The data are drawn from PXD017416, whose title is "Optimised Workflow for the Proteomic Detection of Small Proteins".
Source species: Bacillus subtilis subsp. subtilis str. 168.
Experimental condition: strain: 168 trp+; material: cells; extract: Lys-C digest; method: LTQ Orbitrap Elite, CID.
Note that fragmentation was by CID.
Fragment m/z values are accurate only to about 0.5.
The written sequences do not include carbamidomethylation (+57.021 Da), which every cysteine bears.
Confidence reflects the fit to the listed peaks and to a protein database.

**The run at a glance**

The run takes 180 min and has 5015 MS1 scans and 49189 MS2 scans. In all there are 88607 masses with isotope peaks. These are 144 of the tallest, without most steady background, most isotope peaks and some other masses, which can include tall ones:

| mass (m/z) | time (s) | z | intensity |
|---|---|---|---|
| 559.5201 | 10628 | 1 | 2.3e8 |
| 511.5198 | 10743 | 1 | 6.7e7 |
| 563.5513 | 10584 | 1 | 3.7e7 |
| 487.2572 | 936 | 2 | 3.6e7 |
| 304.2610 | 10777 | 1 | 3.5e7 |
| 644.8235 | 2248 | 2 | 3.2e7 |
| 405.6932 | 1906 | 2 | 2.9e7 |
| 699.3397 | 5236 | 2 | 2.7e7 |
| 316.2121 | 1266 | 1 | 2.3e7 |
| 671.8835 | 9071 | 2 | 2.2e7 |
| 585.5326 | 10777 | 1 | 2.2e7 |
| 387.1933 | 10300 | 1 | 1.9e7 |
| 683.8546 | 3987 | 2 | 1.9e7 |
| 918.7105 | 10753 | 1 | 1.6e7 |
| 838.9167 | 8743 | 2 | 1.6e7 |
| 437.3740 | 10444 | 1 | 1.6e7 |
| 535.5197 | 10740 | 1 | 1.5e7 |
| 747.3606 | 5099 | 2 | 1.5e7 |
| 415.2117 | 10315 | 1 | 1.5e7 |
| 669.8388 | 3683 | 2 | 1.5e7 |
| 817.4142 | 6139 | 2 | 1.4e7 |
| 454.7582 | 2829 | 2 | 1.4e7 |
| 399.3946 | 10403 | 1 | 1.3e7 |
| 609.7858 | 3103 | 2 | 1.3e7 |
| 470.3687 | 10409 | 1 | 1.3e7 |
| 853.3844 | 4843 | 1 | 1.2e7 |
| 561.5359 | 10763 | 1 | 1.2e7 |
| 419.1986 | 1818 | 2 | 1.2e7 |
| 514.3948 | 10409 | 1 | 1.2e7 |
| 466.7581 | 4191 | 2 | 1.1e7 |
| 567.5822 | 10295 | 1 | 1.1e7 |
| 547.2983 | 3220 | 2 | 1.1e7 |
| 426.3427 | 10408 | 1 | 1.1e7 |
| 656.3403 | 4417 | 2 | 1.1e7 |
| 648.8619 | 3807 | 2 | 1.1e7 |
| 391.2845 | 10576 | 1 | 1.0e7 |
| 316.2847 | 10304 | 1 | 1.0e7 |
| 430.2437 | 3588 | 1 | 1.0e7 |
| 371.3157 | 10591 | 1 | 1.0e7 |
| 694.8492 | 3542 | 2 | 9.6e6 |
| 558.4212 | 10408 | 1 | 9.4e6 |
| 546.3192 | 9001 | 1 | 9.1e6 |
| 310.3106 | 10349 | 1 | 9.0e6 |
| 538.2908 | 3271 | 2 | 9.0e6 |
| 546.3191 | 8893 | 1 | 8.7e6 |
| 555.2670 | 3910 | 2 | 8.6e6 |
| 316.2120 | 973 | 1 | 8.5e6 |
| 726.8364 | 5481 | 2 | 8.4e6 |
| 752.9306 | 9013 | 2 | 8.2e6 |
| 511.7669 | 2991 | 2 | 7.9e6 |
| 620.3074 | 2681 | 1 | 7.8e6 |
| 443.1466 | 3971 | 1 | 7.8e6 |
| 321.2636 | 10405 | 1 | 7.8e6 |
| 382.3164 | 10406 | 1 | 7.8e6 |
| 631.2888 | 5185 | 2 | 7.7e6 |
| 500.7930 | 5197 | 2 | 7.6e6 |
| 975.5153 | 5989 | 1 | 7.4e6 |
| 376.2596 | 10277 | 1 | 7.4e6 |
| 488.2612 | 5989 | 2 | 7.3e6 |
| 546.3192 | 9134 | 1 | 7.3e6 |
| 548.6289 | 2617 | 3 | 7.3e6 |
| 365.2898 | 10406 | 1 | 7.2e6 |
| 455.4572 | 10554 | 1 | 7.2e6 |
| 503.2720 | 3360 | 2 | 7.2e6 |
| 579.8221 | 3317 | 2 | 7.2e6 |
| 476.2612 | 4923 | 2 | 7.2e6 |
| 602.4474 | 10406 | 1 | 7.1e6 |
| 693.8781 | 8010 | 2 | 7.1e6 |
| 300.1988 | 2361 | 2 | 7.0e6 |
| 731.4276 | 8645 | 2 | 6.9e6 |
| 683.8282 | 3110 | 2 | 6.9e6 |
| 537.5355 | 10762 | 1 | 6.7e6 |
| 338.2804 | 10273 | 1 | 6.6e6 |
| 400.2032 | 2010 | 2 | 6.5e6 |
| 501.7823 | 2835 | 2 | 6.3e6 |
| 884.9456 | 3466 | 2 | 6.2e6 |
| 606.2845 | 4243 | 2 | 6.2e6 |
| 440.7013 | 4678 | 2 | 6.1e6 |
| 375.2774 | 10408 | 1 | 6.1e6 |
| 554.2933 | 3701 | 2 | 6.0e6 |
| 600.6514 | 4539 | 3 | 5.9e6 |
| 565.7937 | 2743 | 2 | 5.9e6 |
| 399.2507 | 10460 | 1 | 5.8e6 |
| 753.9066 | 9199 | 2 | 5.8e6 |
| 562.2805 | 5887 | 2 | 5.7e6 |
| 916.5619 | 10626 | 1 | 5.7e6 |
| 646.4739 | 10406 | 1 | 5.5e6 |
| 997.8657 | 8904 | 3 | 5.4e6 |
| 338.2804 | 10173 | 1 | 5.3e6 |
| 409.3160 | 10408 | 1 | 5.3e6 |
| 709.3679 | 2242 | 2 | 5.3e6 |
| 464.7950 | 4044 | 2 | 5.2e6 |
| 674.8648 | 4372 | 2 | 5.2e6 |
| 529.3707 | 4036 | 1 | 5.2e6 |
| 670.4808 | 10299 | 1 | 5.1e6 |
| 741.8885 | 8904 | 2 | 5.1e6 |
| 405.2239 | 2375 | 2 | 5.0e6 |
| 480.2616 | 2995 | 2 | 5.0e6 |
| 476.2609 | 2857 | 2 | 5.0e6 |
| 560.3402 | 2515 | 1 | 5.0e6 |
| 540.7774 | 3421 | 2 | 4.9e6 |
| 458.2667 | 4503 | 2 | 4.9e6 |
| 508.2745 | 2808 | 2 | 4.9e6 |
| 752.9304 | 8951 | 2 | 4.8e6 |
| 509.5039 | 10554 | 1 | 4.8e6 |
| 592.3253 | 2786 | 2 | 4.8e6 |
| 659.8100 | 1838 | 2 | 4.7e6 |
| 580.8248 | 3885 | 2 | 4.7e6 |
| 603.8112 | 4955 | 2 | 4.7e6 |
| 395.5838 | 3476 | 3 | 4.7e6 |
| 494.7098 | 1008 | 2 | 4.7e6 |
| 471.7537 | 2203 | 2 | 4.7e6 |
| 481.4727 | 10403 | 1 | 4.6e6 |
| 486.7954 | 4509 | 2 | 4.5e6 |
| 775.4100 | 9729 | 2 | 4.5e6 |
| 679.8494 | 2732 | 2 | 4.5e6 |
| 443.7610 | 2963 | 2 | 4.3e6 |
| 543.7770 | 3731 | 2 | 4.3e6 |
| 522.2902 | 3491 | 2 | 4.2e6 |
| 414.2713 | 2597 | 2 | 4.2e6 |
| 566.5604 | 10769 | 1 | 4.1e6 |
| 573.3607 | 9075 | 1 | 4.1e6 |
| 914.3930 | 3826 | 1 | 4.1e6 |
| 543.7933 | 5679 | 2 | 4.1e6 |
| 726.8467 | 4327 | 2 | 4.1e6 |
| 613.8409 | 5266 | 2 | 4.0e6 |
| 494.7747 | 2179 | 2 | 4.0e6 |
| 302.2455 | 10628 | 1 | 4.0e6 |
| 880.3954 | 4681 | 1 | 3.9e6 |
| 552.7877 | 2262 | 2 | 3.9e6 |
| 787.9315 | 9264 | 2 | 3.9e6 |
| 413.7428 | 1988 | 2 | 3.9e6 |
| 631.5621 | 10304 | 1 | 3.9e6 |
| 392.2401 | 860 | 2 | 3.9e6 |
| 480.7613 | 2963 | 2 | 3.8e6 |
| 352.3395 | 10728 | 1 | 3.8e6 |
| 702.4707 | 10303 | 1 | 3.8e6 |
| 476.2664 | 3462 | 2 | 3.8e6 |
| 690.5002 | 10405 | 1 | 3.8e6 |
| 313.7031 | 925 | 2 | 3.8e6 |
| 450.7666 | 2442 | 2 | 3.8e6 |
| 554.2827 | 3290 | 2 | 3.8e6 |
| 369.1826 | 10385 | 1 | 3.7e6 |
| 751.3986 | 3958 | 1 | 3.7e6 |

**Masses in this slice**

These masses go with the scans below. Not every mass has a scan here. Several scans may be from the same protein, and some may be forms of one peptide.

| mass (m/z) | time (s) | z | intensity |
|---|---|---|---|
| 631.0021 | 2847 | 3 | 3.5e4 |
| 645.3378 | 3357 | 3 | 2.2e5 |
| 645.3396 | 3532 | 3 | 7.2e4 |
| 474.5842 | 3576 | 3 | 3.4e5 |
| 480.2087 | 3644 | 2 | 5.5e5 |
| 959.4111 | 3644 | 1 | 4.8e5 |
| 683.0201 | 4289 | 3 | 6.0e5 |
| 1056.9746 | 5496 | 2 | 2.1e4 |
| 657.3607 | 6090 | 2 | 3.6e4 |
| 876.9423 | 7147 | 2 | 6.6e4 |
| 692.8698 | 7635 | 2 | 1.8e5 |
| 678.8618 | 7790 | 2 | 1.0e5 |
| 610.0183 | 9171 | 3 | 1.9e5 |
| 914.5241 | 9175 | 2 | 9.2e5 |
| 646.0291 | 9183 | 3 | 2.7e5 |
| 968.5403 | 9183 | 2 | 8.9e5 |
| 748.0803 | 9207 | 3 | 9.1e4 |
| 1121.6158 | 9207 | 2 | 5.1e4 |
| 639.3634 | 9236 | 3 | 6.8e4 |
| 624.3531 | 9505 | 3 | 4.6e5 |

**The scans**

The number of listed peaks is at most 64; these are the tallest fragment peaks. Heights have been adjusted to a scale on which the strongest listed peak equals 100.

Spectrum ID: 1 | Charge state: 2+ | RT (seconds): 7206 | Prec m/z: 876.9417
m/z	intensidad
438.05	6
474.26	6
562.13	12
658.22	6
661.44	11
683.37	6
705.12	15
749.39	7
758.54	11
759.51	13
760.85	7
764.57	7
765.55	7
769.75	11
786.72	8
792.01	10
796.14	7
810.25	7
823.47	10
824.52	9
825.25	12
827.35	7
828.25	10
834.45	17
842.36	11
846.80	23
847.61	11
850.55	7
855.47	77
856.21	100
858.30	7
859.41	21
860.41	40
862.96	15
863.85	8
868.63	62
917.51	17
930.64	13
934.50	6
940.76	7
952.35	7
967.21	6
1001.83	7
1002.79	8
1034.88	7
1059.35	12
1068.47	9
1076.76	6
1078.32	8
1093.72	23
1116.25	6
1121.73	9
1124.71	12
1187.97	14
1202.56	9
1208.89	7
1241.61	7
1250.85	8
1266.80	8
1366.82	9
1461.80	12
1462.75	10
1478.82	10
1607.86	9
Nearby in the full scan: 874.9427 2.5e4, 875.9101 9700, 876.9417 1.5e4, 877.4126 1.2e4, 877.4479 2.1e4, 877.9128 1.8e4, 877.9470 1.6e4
What each peak is: y(6) (758.54); y(9) +SYI (1121.73); y(12)^2 +EAS (705.12); y(13)^2 +E (769.75); b(4) (474.26); b(11) (1266.80); b(12)^2 +V (683.37); b(13) +I (1478.82); b(13)-17 (1461.80); b(13)-17 iso1 (1462.75)
Best match: (carb)-TAEEASSYIRDVIQK [0.85] or anything else [0.15]

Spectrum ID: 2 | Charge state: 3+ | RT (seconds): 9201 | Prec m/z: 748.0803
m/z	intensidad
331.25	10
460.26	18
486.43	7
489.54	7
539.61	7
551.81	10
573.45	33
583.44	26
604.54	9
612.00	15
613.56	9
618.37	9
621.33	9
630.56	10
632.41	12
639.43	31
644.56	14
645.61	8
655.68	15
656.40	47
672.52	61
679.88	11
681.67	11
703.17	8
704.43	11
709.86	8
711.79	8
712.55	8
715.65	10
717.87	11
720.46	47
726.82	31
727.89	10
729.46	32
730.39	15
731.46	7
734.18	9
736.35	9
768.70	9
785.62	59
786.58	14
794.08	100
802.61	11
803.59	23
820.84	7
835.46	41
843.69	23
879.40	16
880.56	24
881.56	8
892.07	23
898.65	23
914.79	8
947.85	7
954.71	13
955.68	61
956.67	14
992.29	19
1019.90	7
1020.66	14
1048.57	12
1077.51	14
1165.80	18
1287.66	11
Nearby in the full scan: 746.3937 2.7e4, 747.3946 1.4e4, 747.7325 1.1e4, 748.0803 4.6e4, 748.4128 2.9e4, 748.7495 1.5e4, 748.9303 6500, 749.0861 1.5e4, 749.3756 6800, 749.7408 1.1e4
What each peak is: y(3) +ALK (331.25); y(4) +E (460.26); y(5) +I (573.45); y(6) +V (672.52); y(7) +L (785.62); y(8) +L (898.65); y(9) +G (955.68); y(11) +PI (1165.80); y(11)^2 (583.44); y(12)^2 +G (612.00); y(14)^2 +GC (720.46); y(15)^2 +F (794.08); y(16)^2 +V (843.69); y(17)^2 +A (879.40); y(18)^2 +A (914.79); b(5) (486.43); b(7) +AV (656.40); b(8) +F (803.59); b(10) +GC (1020.66); b(11) +G (1077.51); b(11)^2 (539.61); b(13) +PI (1287.66); b(13)^2 (644.56); b(15)^2 +GL (729.46); b(17)^2 +LV (835.46); b(18)^2 +I (892.07); b(20)^2 +EA (992.29); b(21)^2 or y(20)-18^2 (1048.57); y(7) iso1 (786.58)
Best match: AGDK(carb)AAVFGCGPIGLLVIEALK [0.80] or (carb)-AGDKAAVFGCGPIGLLVIEALK [0.10]
Same sequence; the site is what is uncertain.

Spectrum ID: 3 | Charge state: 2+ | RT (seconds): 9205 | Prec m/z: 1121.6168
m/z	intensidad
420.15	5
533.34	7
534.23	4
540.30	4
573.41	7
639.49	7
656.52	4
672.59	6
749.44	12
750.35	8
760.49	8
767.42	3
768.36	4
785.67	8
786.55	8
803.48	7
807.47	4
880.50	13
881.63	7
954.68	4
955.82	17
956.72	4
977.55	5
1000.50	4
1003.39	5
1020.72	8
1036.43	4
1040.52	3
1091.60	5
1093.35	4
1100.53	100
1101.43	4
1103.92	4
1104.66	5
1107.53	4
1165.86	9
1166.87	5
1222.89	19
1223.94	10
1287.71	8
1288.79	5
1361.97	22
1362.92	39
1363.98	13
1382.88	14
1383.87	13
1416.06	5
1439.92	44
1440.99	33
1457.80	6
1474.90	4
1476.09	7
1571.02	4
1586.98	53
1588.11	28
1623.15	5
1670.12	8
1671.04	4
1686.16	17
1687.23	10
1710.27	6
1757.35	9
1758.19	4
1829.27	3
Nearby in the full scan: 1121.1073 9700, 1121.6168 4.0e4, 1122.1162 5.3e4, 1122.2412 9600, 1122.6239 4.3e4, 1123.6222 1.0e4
What each peak is: y(5) (573.41); y(6) +V (672.59); y(7) +L (785.67); y(9) +GL (955.82); y(11) +PI (1165.86); y(12) +G (1222.89); y(13) +C (1382.88); y(14) +G (1439.92); y(15) +F (1586.98); y(16) +V (1686.16); y(20)^2 (1036.43); b(7) (656.52); b(8) +F (803.48); b(10) +GC (1020.72); b(13) +GPI (1287.71); b(15) +GL (1457.80); b(16) +L (1571.02); b(17) +V (1670.12); b(6)-17 (540.30); b(7)-17 (639.49); b(8)-17 (786.55); b(10)-17 (1003.39); y(9) iso1 (956.72); y(11) iso1 (1166.87); y(12) iso1 (1223.94); b(13) iso1 (1288.79); y(13) iso1 (1383.87); y(14) iso1 (1440.99); y(15) iso1 (1588.11); b(17) iso1 (1671.04); y(16) iso1 (1687.23)
Best match: (carb)-AGDKAAVFGCGPIGLLVIEALK [0.40] or AGDK(carb)AAVFGCGPIGLLVIEALK [0.40] or anything else [0.20]
Same sequence; the site is what is uncertain.

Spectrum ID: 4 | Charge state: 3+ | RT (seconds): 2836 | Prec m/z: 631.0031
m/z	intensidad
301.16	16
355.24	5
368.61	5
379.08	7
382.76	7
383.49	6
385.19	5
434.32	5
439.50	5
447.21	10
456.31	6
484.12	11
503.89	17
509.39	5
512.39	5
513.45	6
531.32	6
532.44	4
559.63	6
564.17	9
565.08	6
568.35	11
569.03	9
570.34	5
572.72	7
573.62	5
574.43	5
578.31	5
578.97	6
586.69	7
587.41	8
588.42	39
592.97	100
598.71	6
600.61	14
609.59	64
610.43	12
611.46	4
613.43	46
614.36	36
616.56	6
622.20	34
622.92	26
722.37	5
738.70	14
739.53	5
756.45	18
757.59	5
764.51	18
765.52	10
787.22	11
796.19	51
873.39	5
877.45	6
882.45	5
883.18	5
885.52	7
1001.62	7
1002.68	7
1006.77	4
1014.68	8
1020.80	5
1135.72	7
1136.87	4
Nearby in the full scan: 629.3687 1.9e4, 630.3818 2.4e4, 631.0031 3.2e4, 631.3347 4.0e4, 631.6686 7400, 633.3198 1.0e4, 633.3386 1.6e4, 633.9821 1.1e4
What each peak is: y(3) +PGK (301.16); y(5) +TE (531.32); y(7) +PK (756.45); y(8) +E (885.52); y(9) +E (1014.68); y(10)^2 +I (564.17); y(15)^3 (592.97); b(3) +DIR (385.19); b(6) +IEH (764.51); b(7) +I (877.45); b(8) +E (1006.77); b(8)^2 (503.89); b(9) +E (1135.72); b(9)^2 (568.35); b(13)^2 (796.19); b(13)-18^2 (787.22); y(7) iso1 (757.59); b(6) iso1 (765.52); b(9) iso1 (1136.87)
Best match: DIRIEHIEEPKTEPGK [0.99]

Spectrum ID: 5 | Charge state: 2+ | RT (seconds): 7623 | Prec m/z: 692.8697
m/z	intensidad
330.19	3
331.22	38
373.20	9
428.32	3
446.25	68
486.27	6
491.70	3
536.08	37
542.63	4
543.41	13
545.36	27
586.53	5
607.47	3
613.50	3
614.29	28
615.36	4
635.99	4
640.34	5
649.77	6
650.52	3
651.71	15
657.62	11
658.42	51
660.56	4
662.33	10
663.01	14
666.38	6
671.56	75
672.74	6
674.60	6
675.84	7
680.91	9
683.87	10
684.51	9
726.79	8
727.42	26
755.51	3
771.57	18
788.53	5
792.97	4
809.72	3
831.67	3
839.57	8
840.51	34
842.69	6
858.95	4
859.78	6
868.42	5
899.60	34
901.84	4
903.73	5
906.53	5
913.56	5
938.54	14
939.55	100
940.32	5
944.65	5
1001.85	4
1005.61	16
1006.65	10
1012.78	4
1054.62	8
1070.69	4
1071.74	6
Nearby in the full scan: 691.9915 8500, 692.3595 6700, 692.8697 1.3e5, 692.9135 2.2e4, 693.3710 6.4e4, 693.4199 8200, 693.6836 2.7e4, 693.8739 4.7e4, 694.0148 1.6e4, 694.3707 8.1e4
What each peak is: y(3) +PSK (331.22); y(4) +D (446.25); y(5) +V (545.36); y(6) +I (658.42); y(7) +I (771.57); y(8) +A (842.69); y(9) +G (899.60); y(10) +L (1012.78); y(12)^2 +EE (635.99); b(3) +(carb)-AEE (373.20); b(4) +L (486.27); b(5) +G (543.41); b(6) +A (614.29); b(7) +I (727.42); b(8) +I (840.51); b(9) +V (939.55); b(10) +D (1054.62); y(4)-18 (428.32); y(6)-18 (640.34); precursor-18^2 (683.87); b(6) iso1 (615.36)
Best match: (carb)-AEELGAIIVDPSK [0.90]

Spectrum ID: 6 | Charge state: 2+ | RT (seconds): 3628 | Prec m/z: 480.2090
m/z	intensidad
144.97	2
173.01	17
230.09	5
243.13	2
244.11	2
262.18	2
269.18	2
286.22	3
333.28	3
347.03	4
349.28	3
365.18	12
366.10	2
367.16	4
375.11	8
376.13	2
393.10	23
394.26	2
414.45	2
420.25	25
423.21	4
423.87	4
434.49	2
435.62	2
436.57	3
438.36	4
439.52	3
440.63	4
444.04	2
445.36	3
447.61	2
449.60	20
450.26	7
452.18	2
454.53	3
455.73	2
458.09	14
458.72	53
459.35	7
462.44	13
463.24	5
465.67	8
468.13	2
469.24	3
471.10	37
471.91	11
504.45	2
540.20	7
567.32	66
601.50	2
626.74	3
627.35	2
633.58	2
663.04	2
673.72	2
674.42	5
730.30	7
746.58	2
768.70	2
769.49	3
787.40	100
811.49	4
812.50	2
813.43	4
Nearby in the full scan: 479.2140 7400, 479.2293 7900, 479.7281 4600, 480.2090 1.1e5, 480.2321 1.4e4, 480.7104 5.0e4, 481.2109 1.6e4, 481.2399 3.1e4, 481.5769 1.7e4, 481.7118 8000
What each peak is: y(2) +DK (262.18); y(3) +A (333.28); y(4) +S (420.25); y(5) +F (567.32); y(6) +Y (730.30); y(7) +G (787.40); b(1) +(carb)-E (173.01); b(2) +G (230.09); b(3) +Y (393.10); b(4) +F (540.20); b(7) +SAD (813.43); y(2)-18 (244.11); b(3)-18 (375.11); a(1) (144.97); a(3) (365.18); precursor-18^2 (471.10); b(3)-18 iso1 (376.13); b(3) iso1 (394.26)
Best match: (carb)-EGYFSADK [0.90]

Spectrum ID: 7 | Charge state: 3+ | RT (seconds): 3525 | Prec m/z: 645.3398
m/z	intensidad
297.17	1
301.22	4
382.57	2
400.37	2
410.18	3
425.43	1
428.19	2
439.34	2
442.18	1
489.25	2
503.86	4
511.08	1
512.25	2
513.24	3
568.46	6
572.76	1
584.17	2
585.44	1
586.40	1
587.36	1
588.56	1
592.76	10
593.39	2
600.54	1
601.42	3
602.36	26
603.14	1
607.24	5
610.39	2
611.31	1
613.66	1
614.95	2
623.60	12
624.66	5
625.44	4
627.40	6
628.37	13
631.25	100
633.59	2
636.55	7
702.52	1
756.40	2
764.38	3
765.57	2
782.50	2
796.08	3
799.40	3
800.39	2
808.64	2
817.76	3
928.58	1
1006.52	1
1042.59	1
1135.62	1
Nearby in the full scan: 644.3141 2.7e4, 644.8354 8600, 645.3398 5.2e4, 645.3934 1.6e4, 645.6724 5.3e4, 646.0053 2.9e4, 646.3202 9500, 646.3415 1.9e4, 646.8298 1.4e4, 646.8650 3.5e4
What each peak is: y(3) +PGK (301.22); y(7) (799.40); y(15)^3 (607.24); b(5) (627.40); b(6) +H (764.38); b(7)^2 +I (439.34); b(8)^2 +E (503.86); b(9)^2 +E (568.46); b(13)^2 (817.76); y(5)-18 (513.24); b(6) iso1 (765.57); y(7) iso1 (800.39)
Best match: DIRIEHIEEPK(carb)TEPGK [0.40] or anything else [0.60]

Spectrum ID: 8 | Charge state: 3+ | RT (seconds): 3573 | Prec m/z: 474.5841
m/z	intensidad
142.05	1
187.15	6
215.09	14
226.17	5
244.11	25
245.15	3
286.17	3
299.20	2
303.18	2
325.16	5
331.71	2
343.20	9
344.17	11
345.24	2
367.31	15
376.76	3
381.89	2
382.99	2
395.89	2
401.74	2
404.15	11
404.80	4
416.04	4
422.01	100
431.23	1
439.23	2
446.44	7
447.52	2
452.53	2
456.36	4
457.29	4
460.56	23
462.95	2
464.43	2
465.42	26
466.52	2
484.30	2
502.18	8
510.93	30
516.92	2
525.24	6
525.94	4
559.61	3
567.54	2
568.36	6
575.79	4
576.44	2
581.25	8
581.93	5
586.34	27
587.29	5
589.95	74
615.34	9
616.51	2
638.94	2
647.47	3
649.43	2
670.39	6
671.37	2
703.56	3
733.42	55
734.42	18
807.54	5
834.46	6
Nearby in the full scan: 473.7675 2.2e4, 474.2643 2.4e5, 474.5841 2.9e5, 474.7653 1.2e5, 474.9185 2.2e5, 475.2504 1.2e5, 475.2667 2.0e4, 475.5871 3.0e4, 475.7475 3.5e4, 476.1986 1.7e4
What each peak is: y(4) (502.18); y(5) +I (615.34); y(6)^2 +H (376.76); y(9)^2 +RIE (575.79); y(10)^3 +I (422.01); b(3)^2 +(carb)-DIR (215.09); b(5) +IE (670.39); b(6) +H (807.54); b(6)^2 (404.15); b(7)^2 +I (460.56); b(8)^2 +E (525.24); b(9)^2 +E (589.95); y(2)-18 (226.17); y(4)-18 (484.30); y(2) or a(2) (244.11); y(5) iso1 (616.51); b(5) iso1 (671.37)
Best match: (carb)-DIRIEHIEEPK [0.70] or anything else [0.30]

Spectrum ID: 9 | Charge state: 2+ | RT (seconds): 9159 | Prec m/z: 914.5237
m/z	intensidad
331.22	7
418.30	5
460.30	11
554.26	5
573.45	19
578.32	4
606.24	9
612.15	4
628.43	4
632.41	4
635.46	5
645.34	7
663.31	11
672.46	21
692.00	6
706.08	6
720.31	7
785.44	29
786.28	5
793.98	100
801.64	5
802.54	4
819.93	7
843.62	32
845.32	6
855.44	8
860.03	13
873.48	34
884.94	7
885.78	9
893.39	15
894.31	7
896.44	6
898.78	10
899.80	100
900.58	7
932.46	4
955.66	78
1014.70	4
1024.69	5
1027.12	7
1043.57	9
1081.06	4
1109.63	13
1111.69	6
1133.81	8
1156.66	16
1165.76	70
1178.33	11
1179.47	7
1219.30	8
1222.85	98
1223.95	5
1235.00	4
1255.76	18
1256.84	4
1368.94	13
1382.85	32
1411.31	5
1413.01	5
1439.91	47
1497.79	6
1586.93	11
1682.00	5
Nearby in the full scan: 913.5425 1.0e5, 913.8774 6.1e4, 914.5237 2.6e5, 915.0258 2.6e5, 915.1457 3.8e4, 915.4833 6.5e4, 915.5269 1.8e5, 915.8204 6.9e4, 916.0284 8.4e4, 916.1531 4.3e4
What each peak is: y(3) +ALK (331.22); y(4) +E (460.30); y(5) +I (573.45); y(6) +V (672.46); y(8) +LL (898.78); y(9) +G (955.66); y(11) +PI (1165.76); y(12) +G (1222.85); y(12)^2 (612.15); y(13) +C (1382.85); y(13)^2 (692.00); y(14) +G (1439.91); y(15) +F (1586.93); y(15)^2 (793.98); y(16)^2 +V (843.62); b(6) (606.24); b(7) +G (663.31); b(9) +PI (873.48); b(11) +GL (1043.57); b(12) +L (1156.66); b(13) +V (1255.76); b(14) +I (1368.94); b(15) +E (1497.79); b(17) +AL (1682.00); b(7)-18 (645.34); b(9)-18 (855.44); a(5) (418.30); a(6) (578.32); a(7) (635.46); y(12) iso1 (1223.95); b(13) iso1 (1256.84)
Best match: AAVFGCGPIGLLVIEALK [0.99]

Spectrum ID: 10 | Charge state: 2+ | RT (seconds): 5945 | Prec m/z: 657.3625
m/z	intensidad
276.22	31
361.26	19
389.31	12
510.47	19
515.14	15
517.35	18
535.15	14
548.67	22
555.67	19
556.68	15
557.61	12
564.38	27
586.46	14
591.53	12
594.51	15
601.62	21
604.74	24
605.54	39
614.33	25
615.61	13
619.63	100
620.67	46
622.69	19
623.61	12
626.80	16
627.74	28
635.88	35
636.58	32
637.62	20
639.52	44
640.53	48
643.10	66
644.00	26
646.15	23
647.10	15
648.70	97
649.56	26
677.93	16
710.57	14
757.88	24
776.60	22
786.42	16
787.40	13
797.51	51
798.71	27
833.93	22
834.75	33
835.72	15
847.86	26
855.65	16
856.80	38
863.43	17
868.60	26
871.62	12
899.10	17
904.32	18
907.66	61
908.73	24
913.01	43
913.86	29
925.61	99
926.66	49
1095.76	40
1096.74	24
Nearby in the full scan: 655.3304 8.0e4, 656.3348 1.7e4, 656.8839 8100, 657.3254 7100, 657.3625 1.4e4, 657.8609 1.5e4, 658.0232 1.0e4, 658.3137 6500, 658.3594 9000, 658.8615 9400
What each peak is: y(4) (510.47); y(6) +SL (710.57); y(7) +S (797.51); y(8) +A (868.60); y(9) +G (925.61); y(11) +GL (1095.76); b(3) +AFG (276.22); b(4) +L (389.31); b(6) +GA (517.35); b(7)-18 (586.46); b(9)-18 (786.42); a(4) (361.26); precursor-18^2 (648.70); y(9) iso1 (926.66); y(11) iso1 (1096.74)
Best match: AFGLGASSLSLYK [0.90]

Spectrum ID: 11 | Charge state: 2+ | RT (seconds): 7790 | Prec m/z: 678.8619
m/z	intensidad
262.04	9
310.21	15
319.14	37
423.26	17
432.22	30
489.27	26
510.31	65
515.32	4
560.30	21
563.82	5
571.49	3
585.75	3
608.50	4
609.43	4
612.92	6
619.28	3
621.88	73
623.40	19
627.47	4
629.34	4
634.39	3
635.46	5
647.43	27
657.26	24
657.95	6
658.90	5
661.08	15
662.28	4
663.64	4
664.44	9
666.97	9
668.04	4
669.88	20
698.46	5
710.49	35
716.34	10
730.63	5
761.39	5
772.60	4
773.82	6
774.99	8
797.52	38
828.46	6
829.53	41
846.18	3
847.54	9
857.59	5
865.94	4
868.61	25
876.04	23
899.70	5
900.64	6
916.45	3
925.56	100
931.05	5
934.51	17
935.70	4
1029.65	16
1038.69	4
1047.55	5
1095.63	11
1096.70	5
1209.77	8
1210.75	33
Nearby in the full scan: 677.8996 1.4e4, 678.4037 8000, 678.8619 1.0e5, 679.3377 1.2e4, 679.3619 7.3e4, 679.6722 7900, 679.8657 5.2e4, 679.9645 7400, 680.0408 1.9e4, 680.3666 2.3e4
Compared with scan 10, the neutral mass is about 43.00 Da heavier. The peaks in common include scan 10's y(4), y(6), y(7), y(8), y(9) and y(11). Moved by the same mass: that scan's b(3) to 319.14, b(4) to 432.22, b(6) to 560.30.
What each peak is: y(2) +YK (310.21); y(3) +L (423.26); y(4) +S (510.31); y(5) +L (623.40); y(6) +S (710.49); y(7) +S (797.52); y(8) +A (868.61); y(9) +G (925.56); y(10) +L (1038.69); y(11) +G (1095.63); y(12)^2 +F (621.88); b(2) +(carb)-AF (262.04); b(3) +G (319.14); b(4) +L (432.22); b(5) +G (489.27); b(6) +A (560.30); b(7) +S (647.43); b(9) +SL (847.54); b(10) +S (934.51); b(11) +L (1047.55); b(12) +Y (1210.75); b(7)-18 (629.34); b(8)-18 (716.34); b(9)-18 (829.53); b(10)-18 (916.45); b(11)-18 (1029.65); precursor-18^2 (669.88); b(10) iso1 (935.70); y(11) iso1 (1096.70)
Best match: (carb)-AFGLGASSLSLYK [0.90]

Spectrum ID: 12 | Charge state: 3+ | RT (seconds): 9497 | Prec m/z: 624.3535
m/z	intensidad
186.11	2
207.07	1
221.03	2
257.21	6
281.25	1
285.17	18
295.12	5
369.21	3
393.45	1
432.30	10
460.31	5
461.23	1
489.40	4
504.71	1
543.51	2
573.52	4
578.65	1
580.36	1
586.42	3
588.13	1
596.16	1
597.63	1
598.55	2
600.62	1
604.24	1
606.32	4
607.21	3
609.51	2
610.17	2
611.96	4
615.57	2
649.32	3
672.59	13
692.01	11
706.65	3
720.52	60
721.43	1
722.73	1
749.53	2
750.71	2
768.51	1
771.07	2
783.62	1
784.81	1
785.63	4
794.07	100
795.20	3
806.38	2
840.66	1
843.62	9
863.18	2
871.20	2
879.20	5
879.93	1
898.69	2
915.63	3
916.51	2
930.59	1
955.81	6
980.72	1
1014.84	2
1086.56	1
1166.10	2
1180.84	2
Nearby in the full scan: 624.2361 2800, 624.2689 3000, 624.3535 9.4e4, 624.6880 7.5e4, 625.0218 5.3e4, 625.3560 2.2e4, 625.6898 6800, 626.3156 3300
Relative to scan 9, this peptide measures about 43.01 Da heavier. The peaks in common include scan 9's y(5), y(6), y(8), y(9), y(12)^2, y(13)^2, y(15)^2 and y(16)^2. Moved by the same mass: that scan's b(6) to 649.32.
What each peak is: y(4) (460.31); y(5) +I (573.52); y(6) +V (672.59); y(7) +L (785.63); y(8) +L (898.69); y(9) +G (955.81); y(12)^2 +GPI (611.96); y(13)^2 +C (692.01); y(14)^2 +G (720.52); y(15)^2 +F (794.07); y(16)^2 +V (843.62); y(17)^2 +A (879.20); b(3) +(carb)-AAV (285.17); b(4) +F (432.30); b(5) +G (489.40); b(6) +C (649.32); b(17)^2 (863.18); a(3) (257.21); y(4) iso1 (461.23)
Best match: (carb)-AAVFGCGPIGLLVIEALK [0.80] or anything else [0.20]

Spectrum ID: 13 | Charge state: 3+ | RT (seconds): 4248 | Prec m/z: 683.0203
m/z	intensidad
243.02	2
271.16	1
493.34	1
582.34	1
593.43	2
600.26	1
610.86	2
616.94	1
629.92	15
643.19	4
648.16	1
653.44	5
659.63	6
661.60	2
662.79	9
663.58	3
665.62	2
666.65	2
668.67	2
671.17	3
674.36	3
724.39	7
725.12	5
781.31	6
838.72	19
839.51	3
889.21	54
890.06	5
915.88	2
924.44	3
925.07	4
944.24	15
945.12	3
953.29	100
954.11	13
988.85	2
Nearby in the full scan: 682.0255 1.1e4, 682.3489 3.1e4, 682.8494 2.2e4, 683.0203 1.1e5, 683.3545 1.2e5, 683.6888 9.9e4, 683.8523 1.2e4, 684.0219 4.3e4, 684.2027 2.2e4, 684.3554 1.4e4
What each peak is: y(11)^2 (643.19); y(12)^2 +Y (724.39); y(14)^2 +DI (838.72); y(15)^2 +T (889.21); y(16)^2 +A (924.44); y(17)^2 +G (953.29); y(18)^2 +A (988.85); y(18)^3 (659.63); b(4) (271.16); b(7) +TDI (600.26); y(17)-18^2 (944.24); y(17)-18^3 (629.92)
Best match: AAGATDIYAVELSPERQQK [0.99]

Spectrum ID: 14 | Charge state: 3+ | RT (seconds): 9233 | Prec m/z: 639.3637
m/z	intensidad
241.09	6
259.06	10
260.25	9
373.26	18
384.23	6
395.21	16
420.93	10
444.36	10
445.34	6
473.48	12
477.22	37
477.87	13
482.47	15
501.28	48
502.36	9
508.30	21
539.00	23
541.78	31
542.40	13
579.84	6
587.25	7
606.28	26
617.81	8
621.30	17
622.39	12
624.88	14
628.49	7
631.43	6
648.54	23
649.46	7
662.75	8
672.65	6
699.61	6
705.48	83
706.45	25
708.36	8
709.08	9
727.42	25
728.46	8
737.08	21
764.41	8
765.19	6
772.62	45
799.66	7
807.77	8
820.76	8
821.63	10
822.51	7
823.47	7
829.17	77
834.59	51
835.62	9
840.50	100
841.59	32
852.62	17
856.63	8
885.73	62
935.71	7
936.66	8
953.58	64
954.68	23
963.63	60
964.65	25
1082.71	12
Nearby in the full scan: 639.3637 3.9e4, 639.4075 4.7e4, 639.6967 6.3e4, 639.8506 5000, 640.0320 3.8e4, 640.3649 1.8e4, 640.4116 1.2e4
What each peak is: y(2) +IK (260.25); y(3) +L (373.26); y(4) +A (444.36); y(5) +G (501.28); y(6) +F (648.54); y(7) +G (705.48); y(8) +E (834.59); y(9) +E (963.63); y(9)^2 (482.47); y(10)^2 +I (539.00); b(3) +(carb)-KIV (384.23); b(6) +LDD (727.42); b(7) +L (840.50); b(7)^2 (420.93); b(8) +I (953.58); b(8)^2 (477.22); b(9) +E (1082.71); b(9)^2 (541.78); b(10)^2 +E (606.28); b(12)^2 +GF (708.36); b(13)^2 +G (737.08); b(14)^2 +A (772.62); b(15)^2 +L (829.17); b(16)^2 +I (885.73); y(6)-17 (631.43); y(5) iso1 (502.36); y(6) iso1 (649.46); y(7) iso1 (706.45); b(6) iso1 (728.46); y(8) iso1 (835.62); b(7) iso1 (841.59); b(8) iso1 (954.68); y(9) iso1 (964.65)
Best match: (carb)-KIVLDDLIEEGFGALIK [0.55] or K(carb)IVLDDLIEEGFGALIK [0.20] or anything else [0.25]
Same sequence; the site is what is uncertain.

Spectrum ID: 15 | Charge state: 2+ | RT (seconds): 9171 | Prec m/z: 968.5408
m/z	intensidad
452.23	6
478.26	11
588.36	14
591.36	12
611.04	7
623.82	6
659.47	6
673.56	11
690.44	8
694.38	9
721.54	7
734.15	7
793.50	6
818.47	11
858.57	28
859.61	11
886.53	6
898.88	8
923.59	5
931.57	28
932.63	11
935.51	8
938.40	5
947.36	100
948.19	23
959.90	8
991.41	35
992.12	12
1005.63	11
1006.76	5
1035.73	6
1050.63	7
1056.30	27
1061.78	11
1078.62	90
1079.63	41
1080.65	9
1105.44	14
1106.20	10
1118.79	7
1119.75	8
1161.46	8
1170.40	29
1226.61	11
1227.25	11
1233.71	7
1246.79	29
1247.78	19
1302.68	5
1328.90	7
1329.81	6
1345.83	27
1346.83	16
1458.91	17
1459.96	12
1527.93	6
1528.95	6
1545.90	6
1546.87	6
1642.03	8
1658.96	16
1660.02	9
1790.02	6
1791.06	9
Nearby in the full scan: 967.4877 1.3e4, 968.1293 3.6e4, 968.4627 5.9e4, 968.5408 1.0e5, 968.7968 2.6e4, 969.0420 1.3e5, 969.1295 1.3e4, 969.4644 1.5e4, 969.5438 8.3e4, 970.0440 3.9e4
What each peak is: y(4) (478.26); y(5) +L (591.36); y(6) +V (690.44); y(8) +PA (858.57); y(9) +F (1005.63); y(10) +I (1118.79); y(11) +D (1233.71); b(7) (818.47); b(8) +I (931.57); b(9) +F (1078.62); b(10)^2 +P (588.36); b(11) +A (1246.79); b(12) +V (1345.83); b(13) +L (1458.91); b(14) +S (1545.90); b(15) +L (1658.96); b(16) +M (1790.02); b(14)-18 (1527.93); b(15)-17 (1642.03); a(9) (1050.63); b(12)^2 or y(6)-17 (673.56); precursor-18^2 (959.90); y(8) iso1 (859.61); b(8) iso1 (932.63); y(9) iso1 (1006.76); b(9) iso1 (1079.63); b(11) iso1 (1247.78); b(12) iso1 (1346.83); b(13) iso1 (1459.96); b(14) iso1 (1546.87); b(15) iso1 (1660.02)
Best match: (carb)-GIIGYRDIFPAVLSLMK [0.70] or anything else [0.30]

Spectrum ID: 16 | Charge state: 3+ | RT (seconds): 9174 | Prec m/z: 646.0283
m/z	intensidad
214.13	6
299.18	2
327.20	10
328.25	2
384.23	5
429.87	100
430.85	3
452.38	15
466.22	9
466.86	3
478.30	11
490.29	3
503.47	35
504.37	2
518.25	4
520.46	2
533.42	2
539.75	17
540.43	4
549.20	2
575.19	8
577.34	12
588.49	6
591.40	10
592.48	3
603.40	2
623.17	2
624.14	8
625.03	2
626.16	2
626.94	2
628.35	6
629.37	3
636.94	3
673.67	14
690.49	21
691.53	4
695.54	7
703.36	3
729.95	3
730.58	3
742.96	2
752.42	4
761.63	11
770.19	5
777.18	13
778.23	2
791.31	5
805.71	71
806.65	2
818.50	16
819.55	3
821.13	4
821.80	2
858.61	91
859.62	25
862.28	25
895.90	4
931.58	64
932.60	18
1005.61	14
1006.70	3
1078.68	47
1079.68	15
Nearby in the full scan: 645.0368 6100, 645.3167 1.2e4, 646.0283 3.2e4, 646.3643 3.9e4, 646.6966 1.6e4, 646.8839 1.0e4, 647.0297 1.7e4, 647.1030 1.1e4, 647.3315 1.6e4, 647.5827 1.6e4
What each peak is: y(4) (478.30); y(5) +L (591.40); y(6) +V (690.49); y(7) +A (761.63); y(8) +P (858.61); y(8)^2 (429.87); y(9) +F (1005.61); y(9)^2 (503.47); y(12)^2 +RDI (695.54); y(13)^2 +Y (777.18); y(14)^2 +G (805.71); y(15)^2 +I (862.28); y(15)^3 (575.19); b(2) +(carb)-GI (214.13); b(3) +I (327.20); b(4) +G (384.23); b(6) +YR (703.36); b(7) +D (818.50); b(8) +I (931.58); b(8)^2 (466.22); b(9) +F (1078.68); b(9)^2 (539.75); b(10)^2 +P (588.49); b(11)^2 +A (624.14); b(12)^2 +V (673.67); b(13)^2 +L (729.95); a(3) (299.18); y(5) iso1 (592.48); y(6) iso1 (691.53); b(7) iso1 (819.55); y(8) iso1 (859.62); b(8) iso1 (932.60); y(9) iso1 (1006.70); b(9) iso1 (1079.68)
Best match: (carb)-GIIGYRDIFPAVLSLMK [0.85] or anything else [0.15]

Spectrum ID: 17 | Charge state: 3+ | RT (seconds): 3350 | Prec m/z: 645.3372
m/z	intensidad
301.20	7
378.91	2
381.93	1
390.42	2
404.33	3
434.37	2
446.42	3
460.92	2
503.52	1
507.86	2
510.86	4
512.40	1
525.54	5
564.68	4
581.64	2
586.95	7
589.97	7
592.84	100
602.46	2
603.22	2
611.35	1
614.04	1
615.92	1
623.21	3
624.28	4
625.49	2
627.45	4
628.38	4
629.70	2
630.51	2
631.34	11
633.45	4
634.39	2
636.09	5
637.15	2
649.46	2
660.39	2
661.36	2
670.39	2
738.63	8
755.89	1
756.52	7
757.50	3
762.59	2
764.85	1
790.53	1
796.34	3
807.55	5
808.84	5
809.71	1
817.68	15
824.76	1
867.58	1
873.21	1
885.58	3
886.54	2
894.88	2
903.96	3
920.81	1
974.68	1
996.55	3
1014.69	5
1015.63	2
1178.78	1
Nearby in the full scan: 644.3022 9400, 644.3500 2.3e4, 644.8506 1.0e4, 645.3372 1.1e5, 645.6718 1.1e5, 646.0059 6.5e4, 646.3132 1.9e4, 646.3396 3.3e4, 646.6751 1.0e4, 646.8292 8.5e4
What each peak is: y(3) +PGK (301.20); y(7) (756.52); y(8) +E (885.58); y(9) +E (1014.69); y(10)^2 +I (564.68); y(15)^3 (592.84); b(5) (670.39); b(6) +H (807.55); b(6)^2 (404.33); b(8)^2 +IE (525.54); b(9)^2 +E (589.97); b(13)^2 (817.68); y(7)-18 (738.63); y(8)-18^2 (434.37); y(9)-18 (996.55); y(7) iso1 (757.50); y(8) iso1 (886.54); y(9) iso1 (1015.63)
Best match: (carb)-DIRIEHIEEPKTEPGK [0.35] or anything else [0.65]

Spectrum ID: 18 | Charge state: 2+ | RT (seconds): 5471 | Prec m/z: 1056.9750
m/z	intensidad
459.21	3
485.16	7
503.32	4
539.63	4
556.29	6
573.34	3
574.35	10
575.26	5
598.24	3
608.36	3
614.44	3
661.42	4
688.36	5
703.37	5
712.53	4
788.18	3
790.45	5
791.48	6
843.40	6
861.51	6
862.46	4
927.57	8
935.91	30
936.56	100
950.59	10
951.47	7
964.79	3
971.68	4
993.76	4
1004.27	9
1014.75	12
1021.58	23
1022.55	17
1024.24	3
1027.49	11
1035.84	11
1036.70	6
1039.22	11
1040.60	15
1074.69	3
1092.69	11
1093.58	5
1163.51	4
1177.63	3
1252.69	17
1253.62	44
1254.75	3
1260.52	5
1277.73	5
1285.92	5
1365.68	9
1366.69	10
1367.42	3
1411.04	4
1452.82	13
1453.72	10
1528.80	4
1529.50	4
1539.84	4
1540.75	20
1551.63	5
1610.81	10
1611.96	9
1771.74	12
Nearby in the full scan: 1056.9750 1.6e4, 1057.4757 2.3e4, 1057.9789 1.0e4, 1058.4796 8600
What each peak is: y(6) (703.37); y(7) +S (790.45); y(8) +C (950.59); y(11) +CAA (1252.69); y(12) +L (1365.68); y(13) +S (1452.82); y(17)^2 (935.91); b(6) (661.42); b(8) +SL (861.51); b(11) +CAA (1163.51); b(8)-18 (843.40); y(5) or b(5) (574.35); y(9) or b(9) (1021.58); y(10) or b(10) (1092.69); y(15) or b(15) (1610.81); b(8) iso1 (862.46); y(8) iso1 (951.47); y(13) iso1 (1453.72)
Best match: ELPYASSLCAACSEACPVK [0.99]

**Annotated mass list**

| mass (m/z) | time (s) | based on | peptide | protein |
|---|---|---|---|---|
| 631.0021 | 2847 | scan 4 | DIRIEHIEEPKTEPGK | bdhA |
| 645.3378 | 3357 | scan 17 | (carb)-DIRIEHIEEPKTEPGK (only a guess) | bdhA, if the peptide is right |
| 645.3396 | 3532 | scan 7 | DIRIEHIEEPK(carb)TEPGK (only a guess) | bdhA, if the peptide is right |
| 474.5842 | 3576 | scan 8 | (carb)-DIRIEHIEEPK (uncertain) | bdhA, if the peptide is right |
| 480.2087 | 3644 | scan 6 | (carb)-EGYFSADK | bdhA |
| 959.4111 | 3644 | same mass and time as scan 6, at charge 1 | (carb)-EGYFSADK | bdhA |
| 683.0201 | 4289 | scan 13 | AAGATDIYAVELSPERQQK | bdhA |
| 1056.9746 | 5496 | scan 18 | ELPYASSLCAACSEACPVK | lutB |
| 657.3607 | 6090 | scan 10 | AFGLGASSLSLYK | lutB |
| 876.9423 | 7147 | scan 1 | (carb)-TAEEASSYIRDVIQK | lutB |
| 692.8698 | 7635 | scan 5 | (carb)-AEELGAIIVDPSK | bdhA |
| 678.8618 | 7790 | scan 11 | (carb)-AFGLGASSLSLYK | lutB |
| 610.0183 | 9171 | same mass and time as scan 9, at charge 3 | AAVFGCGPIGLLVIEALK | bdhA |
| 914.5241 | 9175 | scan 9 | AAVFGCGPIGLLVIEALK | bdhA |
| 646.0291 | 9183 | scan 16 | (carb)-GIIGYRDIFPAVLSLMK | bdhA |
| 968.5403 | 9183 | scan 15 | (carb)-GIIGYRDIFPAVLSLMK (uncertain) | bdhA, if the peptide is right |
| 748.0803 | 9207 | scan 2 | AGDK(carb)AAVFGCGPIGLLVIEALK (site uncertain) | bdhA |
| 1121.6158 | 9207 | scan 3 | (carb)-AGDKAAVFGCGPIGLLVIEALK (only a guess) | bdhA, if the peptide is right |
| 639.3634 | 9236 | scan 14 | (carb)-KIVLDDLIEEGFGALIK (uncertain) | bdhA, if the peptide is right |
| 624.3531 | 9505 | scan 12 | (carb)-AAVFGCGPIGLLVIEALK (uncertain) | bdhA, if the peptide is right |

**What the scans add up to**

- Scans 1, 10, 11 and 18: 3 peptides of Lactate utilization protein B (lutB, O07021). These scans cover residues 89-103, 358-376 and 407-419 of its 479 residues.
- Scans 2, 4, 5, 6, 9, 13 and 16: 7 peptides of (R,R)-butanediol dehydrogenase (bdhA, O34788). These scans cover residues 11-26, 168-221 and 289-313 of its 346 residues. Scans 3, 7, 8, 12, 14, 15 and 17 may belong here too.